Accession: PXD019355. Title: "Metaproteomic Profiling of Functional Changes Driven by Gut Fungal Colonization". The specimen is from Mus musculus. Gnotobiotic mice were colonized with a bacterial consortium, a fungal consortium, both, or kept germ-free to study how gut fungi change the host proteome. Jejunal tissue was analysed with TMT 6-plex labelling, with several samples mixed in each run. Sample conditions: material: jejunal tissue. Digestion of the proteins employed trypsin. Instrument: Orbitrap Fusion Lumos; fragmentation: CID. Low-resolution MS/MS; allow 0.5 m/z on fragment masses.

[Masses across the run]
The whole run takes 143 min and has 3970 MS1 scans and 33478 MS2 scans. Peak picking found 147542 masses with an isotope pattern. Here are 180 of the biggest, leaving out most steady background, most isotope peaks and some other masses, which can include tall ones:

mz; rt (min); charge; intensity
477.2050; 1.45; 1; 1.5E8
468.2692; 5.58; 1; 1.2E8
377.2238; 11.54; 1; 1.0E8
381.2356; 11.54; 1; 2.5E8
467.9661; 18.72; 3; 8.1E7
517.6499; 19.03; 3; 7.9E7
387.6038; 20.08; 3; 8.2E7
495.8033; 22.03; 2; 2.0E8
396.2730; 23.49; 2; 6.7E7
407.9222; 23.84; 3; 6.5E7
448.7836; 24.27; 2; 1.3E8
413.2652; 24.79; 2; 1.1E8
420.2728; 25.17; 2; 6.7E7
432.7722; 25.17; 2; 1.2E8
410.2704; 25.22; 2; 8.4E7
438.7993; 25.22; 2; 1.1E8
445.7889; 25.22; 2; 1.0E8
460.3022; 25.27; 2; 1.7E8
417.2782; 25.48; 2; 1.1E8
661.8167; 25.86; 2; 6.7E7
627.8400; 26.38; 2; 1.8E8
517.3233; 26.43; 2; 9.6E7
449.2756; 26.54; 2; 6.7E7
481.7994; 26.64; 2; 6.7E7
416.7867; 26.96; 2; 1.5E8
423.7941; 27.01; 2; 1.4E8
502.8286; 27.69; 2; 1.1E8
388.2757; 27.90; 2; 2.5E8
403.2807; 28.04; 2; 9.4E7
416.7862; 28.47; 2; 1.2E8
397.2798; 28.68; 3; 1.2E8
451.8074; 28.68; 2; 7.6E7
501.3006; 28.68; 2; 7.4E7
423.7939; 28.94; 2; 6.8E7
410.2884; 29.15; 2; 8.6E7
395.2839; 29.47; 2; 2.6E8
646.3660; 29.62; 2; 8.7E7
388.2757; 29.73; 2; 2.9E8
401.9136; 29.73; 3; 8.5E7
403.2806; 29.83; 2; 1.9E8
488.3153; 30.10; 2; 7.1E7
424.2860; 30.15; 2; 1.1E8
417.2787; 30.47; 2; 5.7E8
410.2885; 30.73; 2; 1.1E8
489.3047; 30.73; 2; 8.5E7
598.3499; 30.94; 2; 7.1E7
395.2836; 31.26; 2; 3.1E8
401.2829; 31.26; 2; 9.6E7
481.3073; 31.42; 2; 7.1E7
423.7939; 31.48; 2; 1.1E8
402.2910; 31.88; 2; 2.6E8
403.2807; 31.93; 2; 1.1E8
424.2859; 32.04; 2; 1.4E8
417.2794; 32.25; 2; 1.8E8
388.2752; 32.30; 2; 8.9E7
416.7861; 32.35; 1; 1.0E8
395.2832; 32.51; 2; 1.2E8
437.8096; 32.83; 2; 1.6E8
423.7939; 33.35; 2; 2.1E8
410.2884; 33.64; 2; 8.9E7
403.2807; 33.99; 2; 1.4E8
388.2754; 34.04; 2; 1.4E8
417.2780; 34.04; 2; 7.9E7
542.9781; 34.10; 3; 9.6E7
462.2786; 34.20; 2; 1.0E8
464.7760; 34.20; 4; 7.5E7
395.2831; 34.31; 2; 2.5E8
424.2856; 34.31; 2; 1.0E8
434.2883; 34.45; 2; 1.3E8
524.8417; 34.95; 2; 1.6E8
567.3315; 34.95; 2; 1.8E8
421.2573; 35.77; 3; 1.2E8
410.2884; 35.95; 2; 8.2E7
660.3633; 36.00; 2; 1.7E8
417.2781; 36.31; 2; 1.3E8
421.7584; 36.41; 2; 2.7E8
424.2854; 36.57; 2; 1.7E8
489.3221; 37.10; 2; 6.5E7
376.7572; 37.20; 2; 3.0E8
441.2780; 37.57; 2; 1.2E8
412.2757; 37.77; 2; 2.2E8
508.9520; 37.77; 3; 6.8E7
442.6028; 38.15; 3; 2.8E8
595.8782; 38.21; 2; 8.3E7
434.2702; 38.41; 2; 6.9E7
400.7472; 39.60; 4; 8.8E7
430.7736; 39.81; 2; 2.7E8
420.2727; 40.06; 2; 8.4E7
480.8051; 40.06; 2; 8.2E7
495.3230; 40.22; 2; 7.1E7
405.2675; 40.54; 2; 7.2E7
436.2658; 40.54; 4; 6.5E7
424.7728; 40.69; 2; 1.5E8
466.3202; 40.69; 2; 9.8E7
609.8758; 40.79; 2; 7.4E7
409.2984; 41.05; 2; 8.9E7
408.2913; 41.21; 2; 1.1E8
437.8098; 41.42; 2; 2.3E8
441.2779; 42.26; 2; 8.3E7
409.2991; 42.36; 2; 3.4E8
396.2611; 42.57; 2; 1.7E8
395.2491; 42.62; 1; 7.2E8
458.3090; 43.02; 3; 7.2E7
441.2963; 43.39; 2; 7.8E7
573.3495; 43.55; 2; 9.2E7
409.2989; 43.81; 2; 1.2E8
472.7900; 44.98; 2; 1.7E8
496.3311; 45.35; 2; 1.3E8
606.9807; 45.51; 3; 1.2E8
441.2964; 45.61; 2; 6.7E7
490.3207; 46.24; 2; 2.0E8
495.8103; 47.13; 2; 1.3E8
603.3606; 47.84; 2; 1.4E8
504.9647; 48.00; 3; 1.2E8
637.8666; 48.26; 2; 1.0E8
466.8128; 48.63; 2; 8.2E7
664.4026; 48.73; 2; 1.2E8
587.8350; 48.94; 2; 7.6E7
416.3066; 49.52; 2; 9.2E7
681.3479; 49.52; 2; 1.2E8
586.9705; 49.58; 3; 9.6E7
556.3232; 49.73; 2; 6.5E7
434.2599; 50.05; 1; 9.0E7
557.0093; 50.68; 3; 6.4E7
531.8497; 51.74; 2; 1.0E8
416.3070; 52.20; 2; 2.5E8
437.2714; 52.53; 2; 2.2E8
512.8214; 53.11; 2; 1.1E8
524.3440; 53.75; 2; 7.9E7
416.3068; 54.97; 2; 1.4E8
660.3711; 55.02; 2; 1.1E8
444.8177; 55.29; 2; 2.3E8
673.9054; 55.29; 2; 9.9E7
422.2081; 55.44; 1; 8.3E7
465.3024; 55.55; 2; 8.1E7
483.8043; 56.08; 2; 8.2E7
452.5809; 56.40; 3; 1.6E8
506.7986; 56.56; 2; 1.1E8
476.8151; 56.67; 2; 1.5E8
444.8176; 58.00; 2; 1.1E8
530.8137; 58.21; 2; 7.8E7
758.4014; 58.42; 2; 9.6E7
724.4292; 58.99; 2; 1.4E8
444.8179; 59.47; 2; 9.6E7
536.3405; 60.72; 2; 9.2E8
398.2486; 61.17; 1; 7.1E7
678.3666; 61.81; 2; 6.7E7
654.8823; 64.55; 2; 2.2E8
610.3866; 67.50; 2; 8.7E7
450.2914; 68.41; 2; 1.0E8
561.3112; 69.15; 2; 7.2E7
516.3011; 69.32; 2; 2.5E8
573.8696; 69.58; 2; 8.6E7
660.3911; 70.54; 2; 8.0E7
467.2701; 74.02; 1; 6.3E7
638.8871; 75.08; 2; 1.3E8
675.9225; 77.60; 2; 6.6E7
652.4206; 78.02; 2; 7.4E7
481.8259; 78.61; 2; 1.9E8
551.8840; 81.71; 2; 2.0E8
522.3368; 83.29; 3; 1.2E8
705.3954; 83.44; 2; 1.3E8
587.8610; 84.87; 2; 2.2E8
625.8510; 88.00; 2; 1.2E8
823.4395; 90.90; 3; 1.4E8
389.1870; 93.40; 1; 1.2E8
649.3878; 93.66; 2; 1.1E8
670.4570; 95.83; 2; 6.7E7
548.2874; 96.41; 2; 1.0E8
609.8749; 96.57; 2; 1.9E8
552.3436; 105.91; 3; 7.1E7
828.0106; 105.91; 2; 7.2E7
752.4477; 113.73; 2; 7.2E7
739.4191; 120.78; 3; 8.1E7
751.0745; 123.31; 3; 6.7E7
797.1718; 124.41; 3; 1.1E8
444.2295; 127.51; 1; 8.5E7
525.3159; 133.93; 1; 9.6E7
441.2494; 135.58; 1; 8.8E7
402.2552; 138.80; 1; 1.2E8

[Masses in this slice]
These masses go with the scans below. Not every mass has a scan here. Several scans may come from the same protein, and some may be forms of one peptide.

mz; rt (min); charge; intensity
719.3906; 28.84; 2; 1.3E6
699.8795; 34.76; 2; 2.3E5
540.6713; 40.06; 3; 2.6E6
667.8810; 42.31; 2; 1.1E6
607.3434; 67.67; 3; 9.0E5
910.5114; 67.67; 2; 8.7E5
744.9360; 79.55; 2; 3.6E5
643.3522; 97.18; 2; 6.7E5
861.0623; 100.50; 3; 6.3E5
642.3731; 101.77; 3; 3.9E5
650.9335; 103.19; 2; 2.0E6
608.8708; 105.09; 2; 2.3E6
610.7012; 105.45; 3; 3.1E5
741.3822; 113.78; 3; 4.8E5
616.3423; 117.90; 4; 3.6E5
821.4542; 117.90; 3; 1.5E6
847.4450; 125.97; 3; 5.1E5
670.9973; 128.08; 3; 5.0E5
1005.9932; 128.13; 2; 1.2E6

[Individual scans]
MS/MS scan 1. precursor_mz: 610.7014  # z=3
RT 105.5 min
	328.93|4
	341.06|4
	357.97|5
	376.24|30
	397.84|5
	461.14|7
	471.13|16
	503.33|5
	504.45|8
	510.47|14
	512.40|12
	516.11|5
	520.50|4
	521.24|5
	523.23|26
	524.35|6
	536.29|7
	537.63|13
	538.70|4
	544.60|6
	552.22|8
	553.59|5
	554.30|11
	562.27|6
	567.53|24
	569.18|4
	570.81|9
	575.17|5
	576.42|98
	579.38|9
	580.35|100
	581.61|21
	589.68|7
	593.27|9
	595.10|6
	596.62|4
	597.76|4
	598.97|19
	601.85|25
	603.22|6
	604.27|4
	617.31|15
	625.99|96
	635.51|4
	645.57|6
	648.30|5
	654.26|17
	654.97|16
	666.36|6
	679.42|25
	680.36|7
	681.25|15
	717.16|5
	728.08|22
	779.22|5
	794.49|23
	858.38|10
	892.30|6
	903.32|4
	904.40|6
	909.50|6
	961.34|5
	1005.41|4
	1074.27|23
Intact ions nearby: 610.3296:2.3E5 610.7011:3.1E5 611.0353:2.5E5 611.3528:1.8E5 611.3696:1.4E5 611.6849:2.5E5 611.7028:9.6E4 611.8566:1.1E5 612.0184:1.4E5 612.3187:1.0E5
Fragment ions:
376.24: y1 +K(tmt)
523.23: y2 +F
580.35: y3 +G
679.42: y4 +V
461.14: y6++ +NQ
471.13: b2 +(tmt)-LQ
794.49: b5 +PLL
909.50: b6 +D
512.40: b7++ +N
576.42: b8++ +Q
625.99: b9++ +V
654.26: b10++ +G
728.08: b11++ +F
562.27: y3-H2O
567.53: b8-H2O++
524.35: y2 M+1
First choice: (tmt)-LQPLLDNQVGFK(tmt) (99%)

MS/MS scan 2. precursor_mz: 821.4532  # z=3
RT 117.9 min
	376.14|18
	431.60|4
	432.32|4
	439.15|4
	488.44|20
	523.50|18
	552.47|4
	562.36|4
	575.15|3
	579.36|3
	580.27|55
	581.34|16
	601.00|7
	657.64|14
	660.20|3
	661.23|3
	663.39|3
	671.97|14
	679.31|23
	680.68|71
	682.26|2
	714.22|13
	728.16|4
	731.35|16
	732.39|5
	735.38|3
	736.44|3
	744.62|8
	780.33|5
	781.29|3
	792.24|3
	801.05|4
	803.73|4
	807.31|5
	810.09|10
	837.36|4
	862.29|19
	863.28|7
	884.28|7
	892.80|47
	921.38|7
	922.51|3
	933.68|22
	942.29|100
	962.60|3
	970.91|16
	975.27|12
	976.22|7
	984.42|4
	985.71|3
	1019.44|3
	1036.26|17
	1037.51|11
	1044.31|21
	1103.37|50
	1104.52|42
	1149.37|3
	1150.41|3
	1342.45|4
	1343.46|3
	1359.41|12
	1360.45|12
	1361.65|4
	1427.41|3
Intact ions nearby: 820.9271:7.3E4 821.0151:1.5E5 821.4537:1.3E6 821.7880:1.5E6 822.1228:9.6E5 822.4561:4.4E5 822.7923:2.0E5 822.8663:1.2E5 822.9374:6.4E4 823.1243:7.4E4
Compared with scan 1, the neutral mass is about 632.26 Da heavier. Recurring here: scan 1's y1, y2, y3 and y4. Shifted by that mass, divided by the ion's charge: scan 1's b2 to 1103.37 (b10 here), b8++ to 892.80 (b16++ here), b9++ to 942.29 (b17++ here).
Fragment ions:
376.14: y1 +K(tmt)
523.50: y2 +F
580.27: y3 +G
679.31: y4 +V
807.31: y5 +Q
921.38: y6 +N
1036.26: y7 +D
680.68: y10++ +PLL
744.62: y11++ +Q
801.05: y12++ +L
660.20: b6
731.35: b7 +A
862.29: b8 +M
975.27: b9 +L
488.44: b9++
1103.37: b10 +Q
657.64: b12++ +PL
892.80: b16++
942.29: b17++ +V
970.91: b18++ +G
1019.44: y7-NH3
714.22: b13++ or b7-NH3
1044.31: b19++ or y18-H2O++
581.34: y3 M+1
732.39: b7 M+1
863.28: b8 M+1
922.51: y6 M+1
976.22: b9 M+1
1104.52: b10 M+1
First choice: (tmt)-AGGSASAMLQPLLDNQVGFK(tmt) (99%)

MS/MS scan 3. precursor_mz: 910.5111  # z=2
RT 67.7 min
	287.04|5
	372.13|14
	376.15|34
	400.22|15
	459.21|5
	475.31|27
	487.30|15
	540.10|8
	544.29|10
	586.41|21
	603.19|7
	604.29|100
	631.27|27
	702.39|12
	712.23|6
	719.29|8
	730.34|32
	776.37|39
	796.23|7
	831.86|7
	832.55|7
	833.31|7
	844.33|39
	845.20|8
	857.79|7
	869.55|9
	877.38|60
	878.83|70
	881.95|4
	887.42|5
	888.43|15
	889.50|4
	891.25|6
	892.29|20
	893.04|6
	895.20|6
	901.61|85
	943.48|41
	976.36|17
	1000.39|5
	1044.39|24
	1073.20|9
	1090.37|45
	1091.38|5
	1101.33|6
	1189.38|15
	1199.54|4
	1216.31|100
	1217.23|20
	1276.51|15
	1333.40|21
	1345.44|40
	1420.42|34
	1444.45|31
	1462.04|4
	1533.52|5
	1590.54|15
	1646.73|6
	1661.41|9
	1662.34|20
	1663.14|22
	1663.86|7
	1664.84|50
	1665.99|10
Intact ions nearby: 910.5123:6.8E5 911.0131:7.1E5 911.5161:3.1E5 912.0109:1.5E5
Fragment ions:
376.15: y1 +K(tmt)
475.31: y2 +V
604.29: y3 +E
719.29: y4 +D
776.37: y5 +G
877.38: y6 +T
976.36: y7 +V
1090.37: y8 +N
1189.38: y9 +V
1276.51: y10 +S
1333.40: y11 +G
1420.42: y12 +S
1533.52: y13 +I
287.04: b1 +(tmt)-G
400.22: b2 +I
487.30: b3 +S
544.29: b4 +G
631.27: b5 +S
730.34: b6 +V
844.33: b7 +N
943.48: b8 +V
1044.39: b9 +T
1101.33: b10 +G
1216.31: b11 +D
1345.44: b12 +E
1444.45: b13 +V
712.23: b6-H2O
1199.54: b11-NH3
372.13: a2
459.21: a3
603.19: a5
586.41: y9-H2O++ or y3-H2O
702.39: a6 or y4-NH3
901.61: precursor-H2O++
845.20: b7 M+1
1091.38: y8 M+1
1217.23: b11 M+1
First choice: (tmt)-GISGSVNVTGDEVK(tmt) (99%)

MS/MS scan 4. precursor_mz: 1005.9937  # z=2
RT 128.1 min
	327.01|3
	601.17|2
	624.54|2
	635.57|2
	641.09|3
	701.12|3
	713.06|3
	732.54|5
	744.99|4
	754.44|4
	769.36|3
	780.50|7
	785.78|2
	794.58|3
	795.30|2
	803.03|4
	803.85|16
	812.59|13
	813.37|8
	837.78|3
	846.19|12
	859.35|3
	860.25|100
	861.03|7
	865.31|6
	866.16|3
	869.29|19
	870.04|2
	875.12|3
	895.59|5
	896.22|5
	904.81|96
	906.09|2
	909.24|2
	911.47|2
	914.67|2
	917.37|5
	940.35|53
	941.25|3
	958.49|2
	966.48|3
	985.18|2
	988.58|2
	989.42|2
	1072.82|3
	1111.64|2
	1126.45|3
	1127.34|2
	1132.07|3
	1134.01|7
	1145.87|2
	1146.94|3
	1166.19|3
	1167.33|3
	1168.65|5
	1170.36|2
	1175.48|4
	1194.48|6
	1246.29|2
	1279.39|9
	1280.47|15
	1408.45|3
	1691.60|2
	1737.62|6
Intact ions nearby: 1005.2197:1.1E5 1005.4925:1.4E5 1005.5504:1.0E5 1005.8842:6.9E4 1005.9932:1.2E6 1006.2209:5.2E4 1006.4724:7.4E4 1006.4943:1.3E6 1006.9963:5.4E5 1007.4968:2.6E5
Fragment ions:
1408.45: y12
865.31: b5
1279.39: b8 +DWI
866.16: b5 M+1
First choice: (tmt)-VC(cam)NYVDWIQDTIAAN (90%)

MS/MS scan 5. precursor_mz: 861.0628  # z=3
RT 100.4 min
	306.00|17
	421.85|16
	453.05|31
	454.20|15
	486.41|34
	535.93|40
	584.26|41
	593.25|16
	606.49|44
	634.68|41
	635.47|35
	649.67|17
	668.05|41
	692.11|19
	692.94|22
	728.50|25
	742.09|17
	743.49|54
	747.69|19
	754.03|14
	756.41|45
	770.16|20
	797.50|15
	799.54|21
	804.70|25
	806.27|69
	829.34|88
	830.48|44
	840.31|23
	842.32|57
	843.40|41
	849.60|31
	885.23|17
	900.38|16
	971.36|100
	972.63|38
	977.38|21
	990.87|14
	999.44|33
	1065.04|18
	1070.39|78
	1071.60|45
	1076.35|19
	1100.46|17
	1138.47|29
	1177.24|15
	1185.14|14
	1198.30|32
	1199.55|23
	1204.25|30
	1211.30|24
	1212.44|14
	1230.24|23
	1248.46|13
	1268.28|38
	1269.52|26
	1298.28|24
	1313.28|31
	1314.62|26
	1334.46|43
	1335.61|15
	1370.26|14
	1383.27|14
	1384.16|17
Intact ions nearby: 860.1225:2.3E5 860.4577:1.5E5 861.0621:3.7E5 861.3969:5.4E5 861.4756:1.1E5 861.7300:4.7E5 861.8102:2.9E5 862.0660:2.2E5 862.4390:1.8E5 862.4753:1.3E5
Fragment ions:
306.00: y2 +MR
453.05: y3 +F
584.26: y4 +M
770.16: y6 +GE
885.23: y7 +D
1211.30: y10 +PND
606.49: y10++
1268.28: y11 +G
634.68: y11++
1383.27: y12 +D
692.11: y12++
756.41: y13++ +Q
806.27: y14++ +V
743.49: b5
842.32: b6 +V
971.36: b7 +E
1070.39: b8 +V
1198.30: b9 +Q
999.44: b17++
1065.04: b18++ +M
1138.47: b19++ +F
1204.25: b20++ +M
1212.44: y10 M+1
First choice: (tmt)-ALAEEVEVQDGPNDDGEMFMR (99%)

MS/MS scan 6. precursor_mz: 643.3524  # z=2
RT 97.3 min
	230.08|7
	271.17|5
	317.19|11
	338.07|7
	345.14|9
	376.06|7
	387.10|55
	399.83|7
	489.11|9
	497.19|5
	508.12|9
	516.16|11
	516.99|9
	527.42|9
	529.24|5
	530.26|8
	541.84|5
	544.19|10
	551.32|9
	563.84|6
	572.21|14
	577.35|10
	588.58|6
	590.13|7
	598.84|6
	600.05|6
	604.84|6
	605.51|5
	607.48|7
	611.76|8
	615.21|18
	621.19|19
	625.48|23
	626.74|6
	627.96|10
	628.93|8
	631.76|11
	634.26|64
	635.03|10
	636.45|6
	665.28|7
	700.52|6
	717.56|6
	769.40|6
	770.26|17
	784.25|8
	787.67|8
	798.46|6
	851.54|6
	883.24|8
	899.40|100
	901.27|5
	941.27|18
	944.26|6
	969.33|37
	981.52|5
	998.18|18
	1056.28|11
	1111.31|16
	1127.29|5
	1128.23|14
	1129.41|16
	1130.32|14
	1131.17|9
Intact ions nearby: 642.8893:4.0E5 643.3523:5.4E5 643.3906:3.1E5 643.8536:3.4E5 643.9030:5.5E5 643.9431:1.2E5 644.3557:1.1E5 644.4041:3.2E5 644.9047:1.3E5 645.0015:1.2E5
Fragment ions:
387.10: y3 +VLR
665.28: y5 +YD
941.27: y7 +YL
345.14: b1 +(tmt)-D
508.12: b2 +Y
621.19: b3 +L
784.25: b4 +Y
899.40: b5 +D
998.18: b6 +V
1111.31: b7 +L
317.19: a1
634.26: precursor-H2O++
First choice: (tmt)-DYLYDVLR (99%)

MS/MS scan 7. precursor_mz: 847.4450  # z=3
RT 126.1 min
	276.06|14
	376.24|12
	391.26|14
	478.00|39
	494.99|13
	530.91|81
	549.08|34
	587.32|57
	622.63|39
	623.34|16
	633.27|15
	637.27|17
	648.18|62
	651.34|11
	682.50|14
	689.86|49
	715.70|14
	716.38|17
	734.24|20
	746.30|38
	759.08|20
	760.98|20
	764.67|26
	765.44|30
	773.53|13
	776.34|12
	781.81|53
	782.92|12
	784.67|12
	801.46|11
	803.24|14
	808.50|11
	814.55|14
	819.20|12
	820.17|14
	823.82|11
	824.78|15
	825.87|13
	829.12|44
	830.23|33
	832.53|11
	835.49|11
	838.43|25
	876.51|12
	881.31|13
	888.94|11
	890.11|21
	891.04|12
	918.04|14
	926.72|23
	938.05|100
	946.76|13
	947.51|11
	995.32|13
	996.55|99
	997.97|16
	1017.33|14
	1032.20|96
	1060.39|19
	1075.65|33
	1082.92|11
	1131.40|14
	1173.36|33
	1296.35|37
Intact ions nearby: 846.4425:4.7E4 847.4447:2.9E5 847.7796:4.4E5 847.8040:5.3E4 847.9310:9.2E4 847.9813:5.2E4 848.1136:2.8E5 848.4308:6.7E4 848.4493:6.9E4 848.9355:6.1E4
Fragment ions:
276.06: y2 +TR
478.00: y4 +SD
549.08: y5 +A
648.18: y6 +V
760.98: y7 +I
995.32: y9 +FS
1296.35: y12 +GED
776.34: y15++ +AIA
1060.39: b9
1173.36: b10 +I
587.32: b10++
622.63: b11++ +A
651.34: b12++ +G
715.70: b13++ +E
773.53: b14++ +D
890.11: b16++ +FS
946.76: b17++ +I
996.55: b18++ +V
1032.20: b19++ +A
1075.65: b20++ +S
881.31: b16-H2O++
938.05: b17-H2O++
First choice: (tmt)-AFNGGTVLAIAGEDFSIVASDTR (99%)

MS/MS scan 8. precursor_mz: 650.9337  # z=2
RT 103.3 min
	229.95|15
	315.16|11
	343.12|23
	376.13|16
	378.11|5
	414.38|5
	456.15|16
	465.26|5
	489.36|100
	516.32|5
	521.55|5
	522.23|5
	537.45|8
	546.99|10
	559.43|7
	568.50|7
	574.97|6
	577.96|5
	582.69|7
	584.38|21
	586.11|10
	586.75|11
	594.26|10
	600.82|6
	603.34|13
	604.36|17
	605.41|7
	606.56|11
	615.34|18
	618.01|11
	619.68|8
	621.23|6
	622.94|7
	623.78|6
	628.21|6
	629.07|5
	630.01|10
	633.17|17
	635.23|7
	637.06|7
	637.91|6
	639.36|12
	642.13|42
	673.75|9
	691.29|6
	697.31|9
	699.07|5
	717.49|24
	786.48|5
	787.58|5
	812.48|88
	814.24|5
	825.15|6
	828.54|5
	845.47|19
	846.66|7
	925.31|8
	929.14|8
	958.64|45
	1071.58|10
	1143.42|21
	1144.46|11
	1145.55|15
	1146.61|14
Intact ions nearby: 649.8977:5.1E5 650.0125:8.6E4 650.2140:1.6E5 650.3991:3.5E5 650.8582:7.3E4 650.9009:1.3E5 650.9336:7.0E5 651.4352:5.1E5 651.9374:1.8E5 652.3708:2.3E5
Fragment ions:
376.13: y1 +K(tmt)
489.36: y2 +L
604.36: y3 +D
717.49: y4 +L
845.47: y5 +Q
958.64: y6 +L
343.12: b1 +(tmt)-I
584.38: b3 +LQ
697.31: b4 +L
812.48: b5 +D
828.54: y5-NH3
315.16: a1
642.13: precursor-H2O++
605.41: y3 M+1
846.66: y5 M+1
First choice: (tmt)-ILQLDLK(tmt) (99%)

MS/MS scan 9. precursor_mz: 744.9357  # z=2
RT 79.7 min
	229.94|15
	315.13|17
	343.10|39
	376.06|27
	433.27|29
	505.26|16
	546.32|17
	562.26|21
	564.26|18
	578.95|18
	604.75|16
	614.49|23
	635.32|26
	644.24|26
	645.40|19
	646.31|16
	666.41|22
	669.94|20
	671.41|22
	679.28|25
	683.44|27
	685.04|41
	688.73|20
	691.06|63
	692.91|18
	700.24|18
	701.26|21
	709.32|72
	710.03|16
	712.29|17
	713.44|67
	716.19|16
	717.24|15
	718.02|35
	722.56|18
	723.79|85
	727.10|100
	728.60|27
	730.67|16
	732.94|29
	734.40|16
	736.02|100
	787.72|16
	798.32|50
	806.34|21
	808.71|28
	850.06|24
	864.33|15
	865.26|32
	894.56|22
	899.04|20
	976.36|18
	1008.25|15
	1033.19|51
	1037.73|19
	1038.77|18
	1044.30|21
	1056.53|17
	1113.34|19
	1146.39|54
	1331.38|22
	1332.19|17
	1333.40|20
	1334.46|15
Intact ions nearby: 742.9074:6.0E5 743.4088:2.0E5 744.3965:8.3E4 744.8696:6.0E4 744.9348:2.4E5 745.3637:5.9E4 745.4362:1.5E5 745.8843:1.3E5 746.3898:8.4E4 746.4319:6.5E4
Fragment ions:
376.06: y1 +K(tmt)
433.27: y2 +G
562.26: y3 +E
691.06: y4 +E
806.34: y5 +D
976.36: y7 +GL
1033.19: y8 +G
1146.39: y9 +I
343.10: b1 +(tmt)-I
683.44: b5
798.32: b6 +D
1056.53: b8 +EE
1113.34: b9 +G
315.13: a1
736.02: precursor-H2O++
First choice: (tmt)-IIGGLDEEGK(tmt) (99%)

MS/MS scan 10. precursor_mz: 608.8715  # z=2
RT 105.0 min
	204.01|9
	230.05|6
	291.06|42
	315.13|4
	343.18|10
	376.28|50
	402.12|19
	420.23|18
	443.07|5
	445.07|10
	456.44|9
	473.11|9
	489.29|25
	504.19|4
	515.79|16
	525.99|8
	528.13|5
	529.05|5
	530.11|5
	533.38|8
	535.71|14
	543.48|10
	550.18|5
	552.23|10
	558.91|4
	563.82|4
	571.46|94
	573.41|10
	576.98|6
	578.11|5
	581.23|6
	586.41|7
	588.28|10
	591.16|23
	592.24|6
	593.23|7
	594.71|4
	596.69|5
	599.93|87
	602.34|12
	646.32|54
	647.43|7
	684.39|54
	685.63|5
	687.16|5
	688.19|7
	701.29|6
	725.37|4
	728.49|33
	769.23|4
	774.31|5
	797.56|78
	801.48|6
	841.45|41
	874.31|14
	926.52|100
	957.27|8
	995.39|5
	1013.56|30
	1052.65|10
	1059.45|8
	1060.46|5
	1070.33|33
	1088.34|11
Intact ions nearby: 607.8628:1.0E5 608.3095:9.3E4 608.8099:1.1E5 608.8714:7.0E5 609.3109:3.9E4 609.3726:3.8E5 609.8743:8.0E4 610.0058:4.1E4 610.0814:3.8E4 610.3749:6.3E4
Fragment ions: nothing assigned
First choice: unknown

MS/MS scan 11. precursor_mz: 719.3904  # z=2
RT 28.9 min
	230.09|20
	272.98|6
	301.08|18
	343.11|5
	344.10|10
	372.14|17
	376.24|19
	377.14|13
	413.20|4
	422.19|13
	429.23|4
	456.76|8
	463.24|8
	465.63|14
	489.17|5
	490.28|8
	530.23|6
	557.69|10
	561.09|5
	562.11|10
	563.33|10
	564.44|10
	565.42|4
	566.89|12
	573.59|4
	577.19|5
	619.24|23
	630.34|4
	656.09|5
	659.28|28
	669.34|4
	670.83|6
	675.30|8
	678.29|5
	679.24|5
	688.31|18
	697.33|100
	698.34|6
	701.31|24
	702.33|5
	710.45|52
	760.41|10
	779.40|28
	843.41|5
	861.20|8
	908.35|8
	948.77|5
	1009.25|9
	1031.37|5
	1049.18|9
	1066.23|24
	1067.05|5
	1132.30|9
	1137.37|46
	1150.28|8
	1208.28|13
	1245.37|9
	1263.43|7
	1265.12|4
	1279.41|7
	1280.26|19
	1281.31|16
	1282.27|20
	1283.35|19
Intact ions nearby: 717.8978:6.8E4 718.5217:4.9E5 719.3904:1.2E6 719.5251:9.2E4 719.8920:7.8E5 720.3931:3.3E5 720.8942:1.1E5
Fragment ions:
490.28: y4
577.19: y5 +S
678.29: y6 +T
779.40: y7 +T
908.35: y8 +E
1009.25: y9 +T
1066.23: y10 +G
1137.37: y11 +A
301.08: b1 +(tmt)-A
372.14: b2 +A
429.23: b3 +G
530.23: b4 +T
659.28: b5 +E
760.41: b6 +T
861.20: b7 +T
1150.28: b10 +STT
1263.43: b11 +L
843.41: b7-H2O
1031.37: b9-H2O
272.98: a1
344.10: a2
710.45: precursor-H2O++
1067.05: y10 M+1
First choice: (tmt)-AAGTETTSTTLR (99%)

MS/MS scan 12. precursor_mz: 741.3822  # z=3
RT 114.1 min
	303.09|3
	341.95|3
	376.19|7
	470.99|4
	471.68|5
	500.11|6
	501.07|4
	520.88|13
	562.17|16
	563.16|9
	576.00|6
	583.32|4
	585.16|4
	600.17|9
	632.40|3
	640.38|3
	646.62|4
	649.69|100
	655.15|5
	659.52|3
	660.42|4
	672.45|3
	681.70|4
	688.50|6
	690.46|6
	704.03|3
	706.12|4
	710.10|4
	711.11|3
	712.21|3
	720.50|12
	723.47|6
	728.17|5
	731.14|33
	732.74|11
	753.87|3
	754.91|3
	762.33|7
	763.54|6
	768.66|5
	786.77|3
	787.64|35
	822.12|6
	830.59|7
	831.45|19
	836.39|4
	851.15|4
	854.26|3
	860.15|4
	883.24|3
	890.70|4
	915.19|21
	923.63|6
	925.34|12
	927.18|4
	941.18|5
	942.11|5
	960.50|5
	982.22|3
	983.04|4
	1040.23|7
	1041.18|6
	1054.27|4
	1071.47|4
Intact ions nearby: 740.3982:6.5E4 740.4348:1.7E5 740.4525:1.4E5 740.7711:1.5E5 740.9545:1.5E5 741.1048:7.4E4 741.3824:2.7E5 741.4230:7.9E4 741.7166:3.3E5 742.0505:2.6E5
Fragment ions:
303.09: y2 +QR
562.17: y4 +C(cam)V
762.33: y6 +LS
925.34: y7 +Y
1054.27: y8 +E
600.17: b4
520.88: b8++
649.69: b10++ +QE
731.14: b11++ +Y
787.64: b12++ +L
First choice: (tmt)-ILGSPEDVQEYLSC(cam)VQR (99%)

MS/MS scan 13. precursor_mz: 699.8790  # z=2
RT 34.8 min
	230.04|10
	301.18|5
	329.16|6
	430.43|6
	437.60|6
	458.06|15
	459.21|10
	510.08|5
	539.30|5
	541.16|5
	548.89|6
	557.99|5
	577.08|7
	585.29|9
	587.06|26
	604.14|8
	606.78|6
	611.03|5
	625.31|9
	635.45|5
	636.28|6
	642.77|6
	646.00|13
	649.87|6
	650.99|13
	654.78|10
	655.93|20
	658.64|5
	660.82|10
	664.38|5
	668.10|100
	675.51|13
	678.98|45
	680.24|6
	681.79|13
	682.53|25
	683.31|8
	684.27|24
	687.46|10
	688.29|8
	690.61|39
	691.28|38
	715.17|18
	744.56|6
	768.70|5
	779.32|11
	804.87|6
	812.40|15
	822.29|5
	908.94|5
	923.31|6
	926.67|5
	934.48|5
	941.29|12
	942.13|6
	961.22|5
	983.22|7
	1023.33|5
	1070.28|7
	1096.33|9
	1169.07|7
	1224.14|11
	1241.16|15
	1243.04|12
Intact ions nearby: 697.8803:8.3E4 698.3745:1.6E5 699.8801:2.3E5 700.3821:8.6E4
Fragment ions:
684.27: y6
941.29: y8 +EQ
1070.28: y9 +E
329.16: b1 +(tmt)-V
458.06: b2 +E
715.17: b4 +EQ
983.22: b7 +PGN
1096.33: b8 +L
923.31: y8-H2O
301.18: a1
587.06: b3 or y5
812.40: y7 or b5
690.61: precursor-H2O++
942.13: y8 M+1
First choice: (tmt)-VEEQPGNLQR (99%)

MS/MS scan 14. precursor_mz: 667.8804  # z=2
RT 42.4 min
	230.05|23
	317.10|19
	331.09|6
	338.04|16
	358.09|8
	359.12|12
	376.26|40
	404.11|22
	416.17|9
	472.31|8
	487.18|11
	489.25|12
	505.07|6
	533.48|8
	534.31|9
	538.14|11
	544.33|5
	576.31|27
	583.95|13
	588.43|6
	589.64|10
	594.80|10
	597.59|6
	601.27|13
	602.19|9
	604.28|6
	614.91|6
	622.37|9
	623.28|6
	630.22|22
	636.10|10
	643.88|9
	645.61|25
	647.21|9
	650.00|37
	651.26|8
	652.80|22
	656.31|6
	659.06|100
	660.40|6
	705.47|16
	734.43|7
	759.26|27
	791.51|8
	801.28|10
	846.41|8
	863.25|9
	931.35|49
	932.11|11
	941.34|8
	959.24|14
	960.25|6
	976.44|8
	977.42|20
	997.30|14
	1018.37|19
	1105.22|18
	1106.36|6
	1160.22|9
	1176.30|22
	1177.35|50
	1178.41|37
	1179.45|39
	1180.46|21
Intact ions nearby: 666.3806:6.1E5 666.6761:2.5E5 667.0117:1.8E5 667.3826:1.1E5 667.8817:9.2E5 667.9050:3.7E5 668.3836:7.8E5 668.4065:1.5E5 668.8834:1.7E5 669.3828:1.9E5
Fragment ions:
376.26: y1 +K(tmt)
489.25: y2 +L
576.31: y3 +S
705.47: y4 +E
931.35: y6 +PE
1018.37: y7 +S
317.10: b1 +(tmt)-S
404.11: b2 +S
630.22: b4 +PE
759.26: b5 +E
846.41: b6 +S
959.24: b7 +L
358.09: y1-H2O
359.12: y1-NH3
472.31: y2-NH3
941.34: b7-H2O
659.06: precursor-H2O++
960.25: b7 M+1
First choice: (tmt)-SSPEESLK(tmt) (80%)

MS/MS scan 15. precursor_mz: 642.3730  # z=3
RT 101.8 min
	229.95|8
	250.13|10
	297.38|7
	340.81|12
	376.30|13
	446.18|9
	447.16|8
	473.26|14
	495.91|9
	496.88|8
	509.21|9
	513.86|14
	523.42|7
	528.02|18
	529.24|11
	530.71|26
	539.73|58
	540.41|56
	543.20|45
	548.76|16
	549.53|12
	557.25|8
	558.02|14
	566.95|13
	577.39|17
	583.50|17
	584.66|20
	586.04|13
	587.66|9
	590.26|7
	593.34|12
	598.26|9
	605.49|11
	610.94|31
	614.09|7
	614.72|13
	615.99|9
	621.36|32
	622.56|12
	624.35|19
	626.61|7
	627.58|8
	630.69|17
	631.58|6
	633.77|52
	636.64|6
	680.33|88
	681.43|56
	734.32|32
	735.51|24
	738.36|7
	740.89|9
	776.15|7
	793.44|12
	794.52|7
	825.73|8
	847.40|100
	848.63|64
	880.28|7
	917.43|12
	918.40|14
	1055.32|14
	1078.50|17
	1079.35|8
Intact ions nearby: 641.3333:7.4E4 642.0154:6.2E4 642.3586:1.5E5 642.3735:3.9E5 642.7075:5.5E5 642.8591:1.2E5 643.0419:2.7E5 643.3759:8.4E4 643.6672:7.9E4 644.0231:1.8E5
Fragment ions:
446.18: y4
680.33: y6 +PH
340.81: y6++
793.44: y7 +L
1078.50: y10 +PTS
539.73: y10++
621.36: b3 +(tmt)-YID
734.32: b4 +L
847.40: b5 +L
523.42: b7++ +PT
566.95: b8++ +S
740.89: b11++ +LPH
776.15: b12++ +A
825.73: b13++ +V
593.34: a3
636.64: precursor-H2O+++
794.52: y7 M+1
1079.35: y10 M+1
First choice: (tmt)-YIDLLPTSLPHAVTR (99%)

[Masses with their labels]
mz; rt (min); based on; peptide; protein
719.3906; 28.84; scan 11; (tmt)-AAGTETTSTTLR; Cyp2c65 (or a close relative)
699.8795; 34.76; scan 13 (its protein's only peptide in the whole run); (tmt)-VEEQPGNLQR; Apool (rests on one peptide)
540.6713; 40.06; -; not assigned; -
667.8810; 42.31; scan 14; (tmt)-SSPEESLK(tmt) (uncertain); Ush1c, if the peptide is right
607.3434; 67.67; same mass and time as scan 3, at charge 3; (tmt)-GISGSVNVTGDEVK(tmt); Fbp2
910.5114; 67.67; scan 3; (tmt)-GISGSVNVTGDEVK(tmt); Fbp2
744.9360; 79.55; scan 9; (tmt)-IIGGLDEEGK(tmt); Psmb1
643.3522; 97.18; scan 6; (tmt)-DYLYDVLR; Ush1c
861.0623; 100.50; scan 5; (tmt)-ALAEEVEVQDGPNDDGEMFMR; Cyc1
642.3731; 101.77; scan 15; (tmt)-YIDLLPTSLPHAVTR; Cyp2c65
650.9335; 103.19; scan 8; (tmt)-ILQLDLK(tmt); Cyp2c65 (or a close relative)
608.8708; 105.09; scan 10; not assigned; -
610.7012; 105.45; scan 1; (tmt)-LQPLLDNQVGFK(tmt); Psmb1
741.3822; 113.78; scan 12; (tmt)-ILGSPEDVQEYLSC(cam)VQR; Fbp2
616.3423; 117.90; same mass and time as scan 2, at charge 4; (tmt)-AGGSASAMLQPLLDNQVGFK(tmt); Psmb1
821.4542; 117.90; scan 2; (tmt)-AGGSASAMLQPLLDNQVGFK(tmt); Psmb1
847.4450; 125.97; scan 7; (tmt)-AFNGGTVLAIAGEDFSIVASDTR; Psmb1
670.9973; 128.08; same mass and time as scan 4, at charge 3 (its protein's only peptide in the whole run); (tmt)-VC(cam)NYVDWIQDTIAAN; Try5 (rests on one peptide)
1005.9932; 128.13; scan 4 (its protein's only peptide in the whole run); (tmt)-VC(cam)NYVDWIQDTIAAN; Try5 (rests on one peptide)

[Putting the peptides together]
- Scans 1, 2, 7 and 9: 4 peptides of Proteasome subunit beta type-1 (Psmb1, O09061). These scans cover residues 33-55, 136-145 and 164-183 of its 240 residues.
- Scans 3 and 12: 2 peptides of Fructose-1,6-bisphosphatase isozyme 2 (Fbp2, P70695). These scans cover residues 59-72 and 318-334 of its 339 residues.
- Scans 8, 11 and 15: 3 peptides of unspecific monooxygenase (Cyp2c65, Q148B1). These scans cover residues 42-48, 296-307 and 358-372 of its 490 residues. 2 of the peptides could also come from a close relative.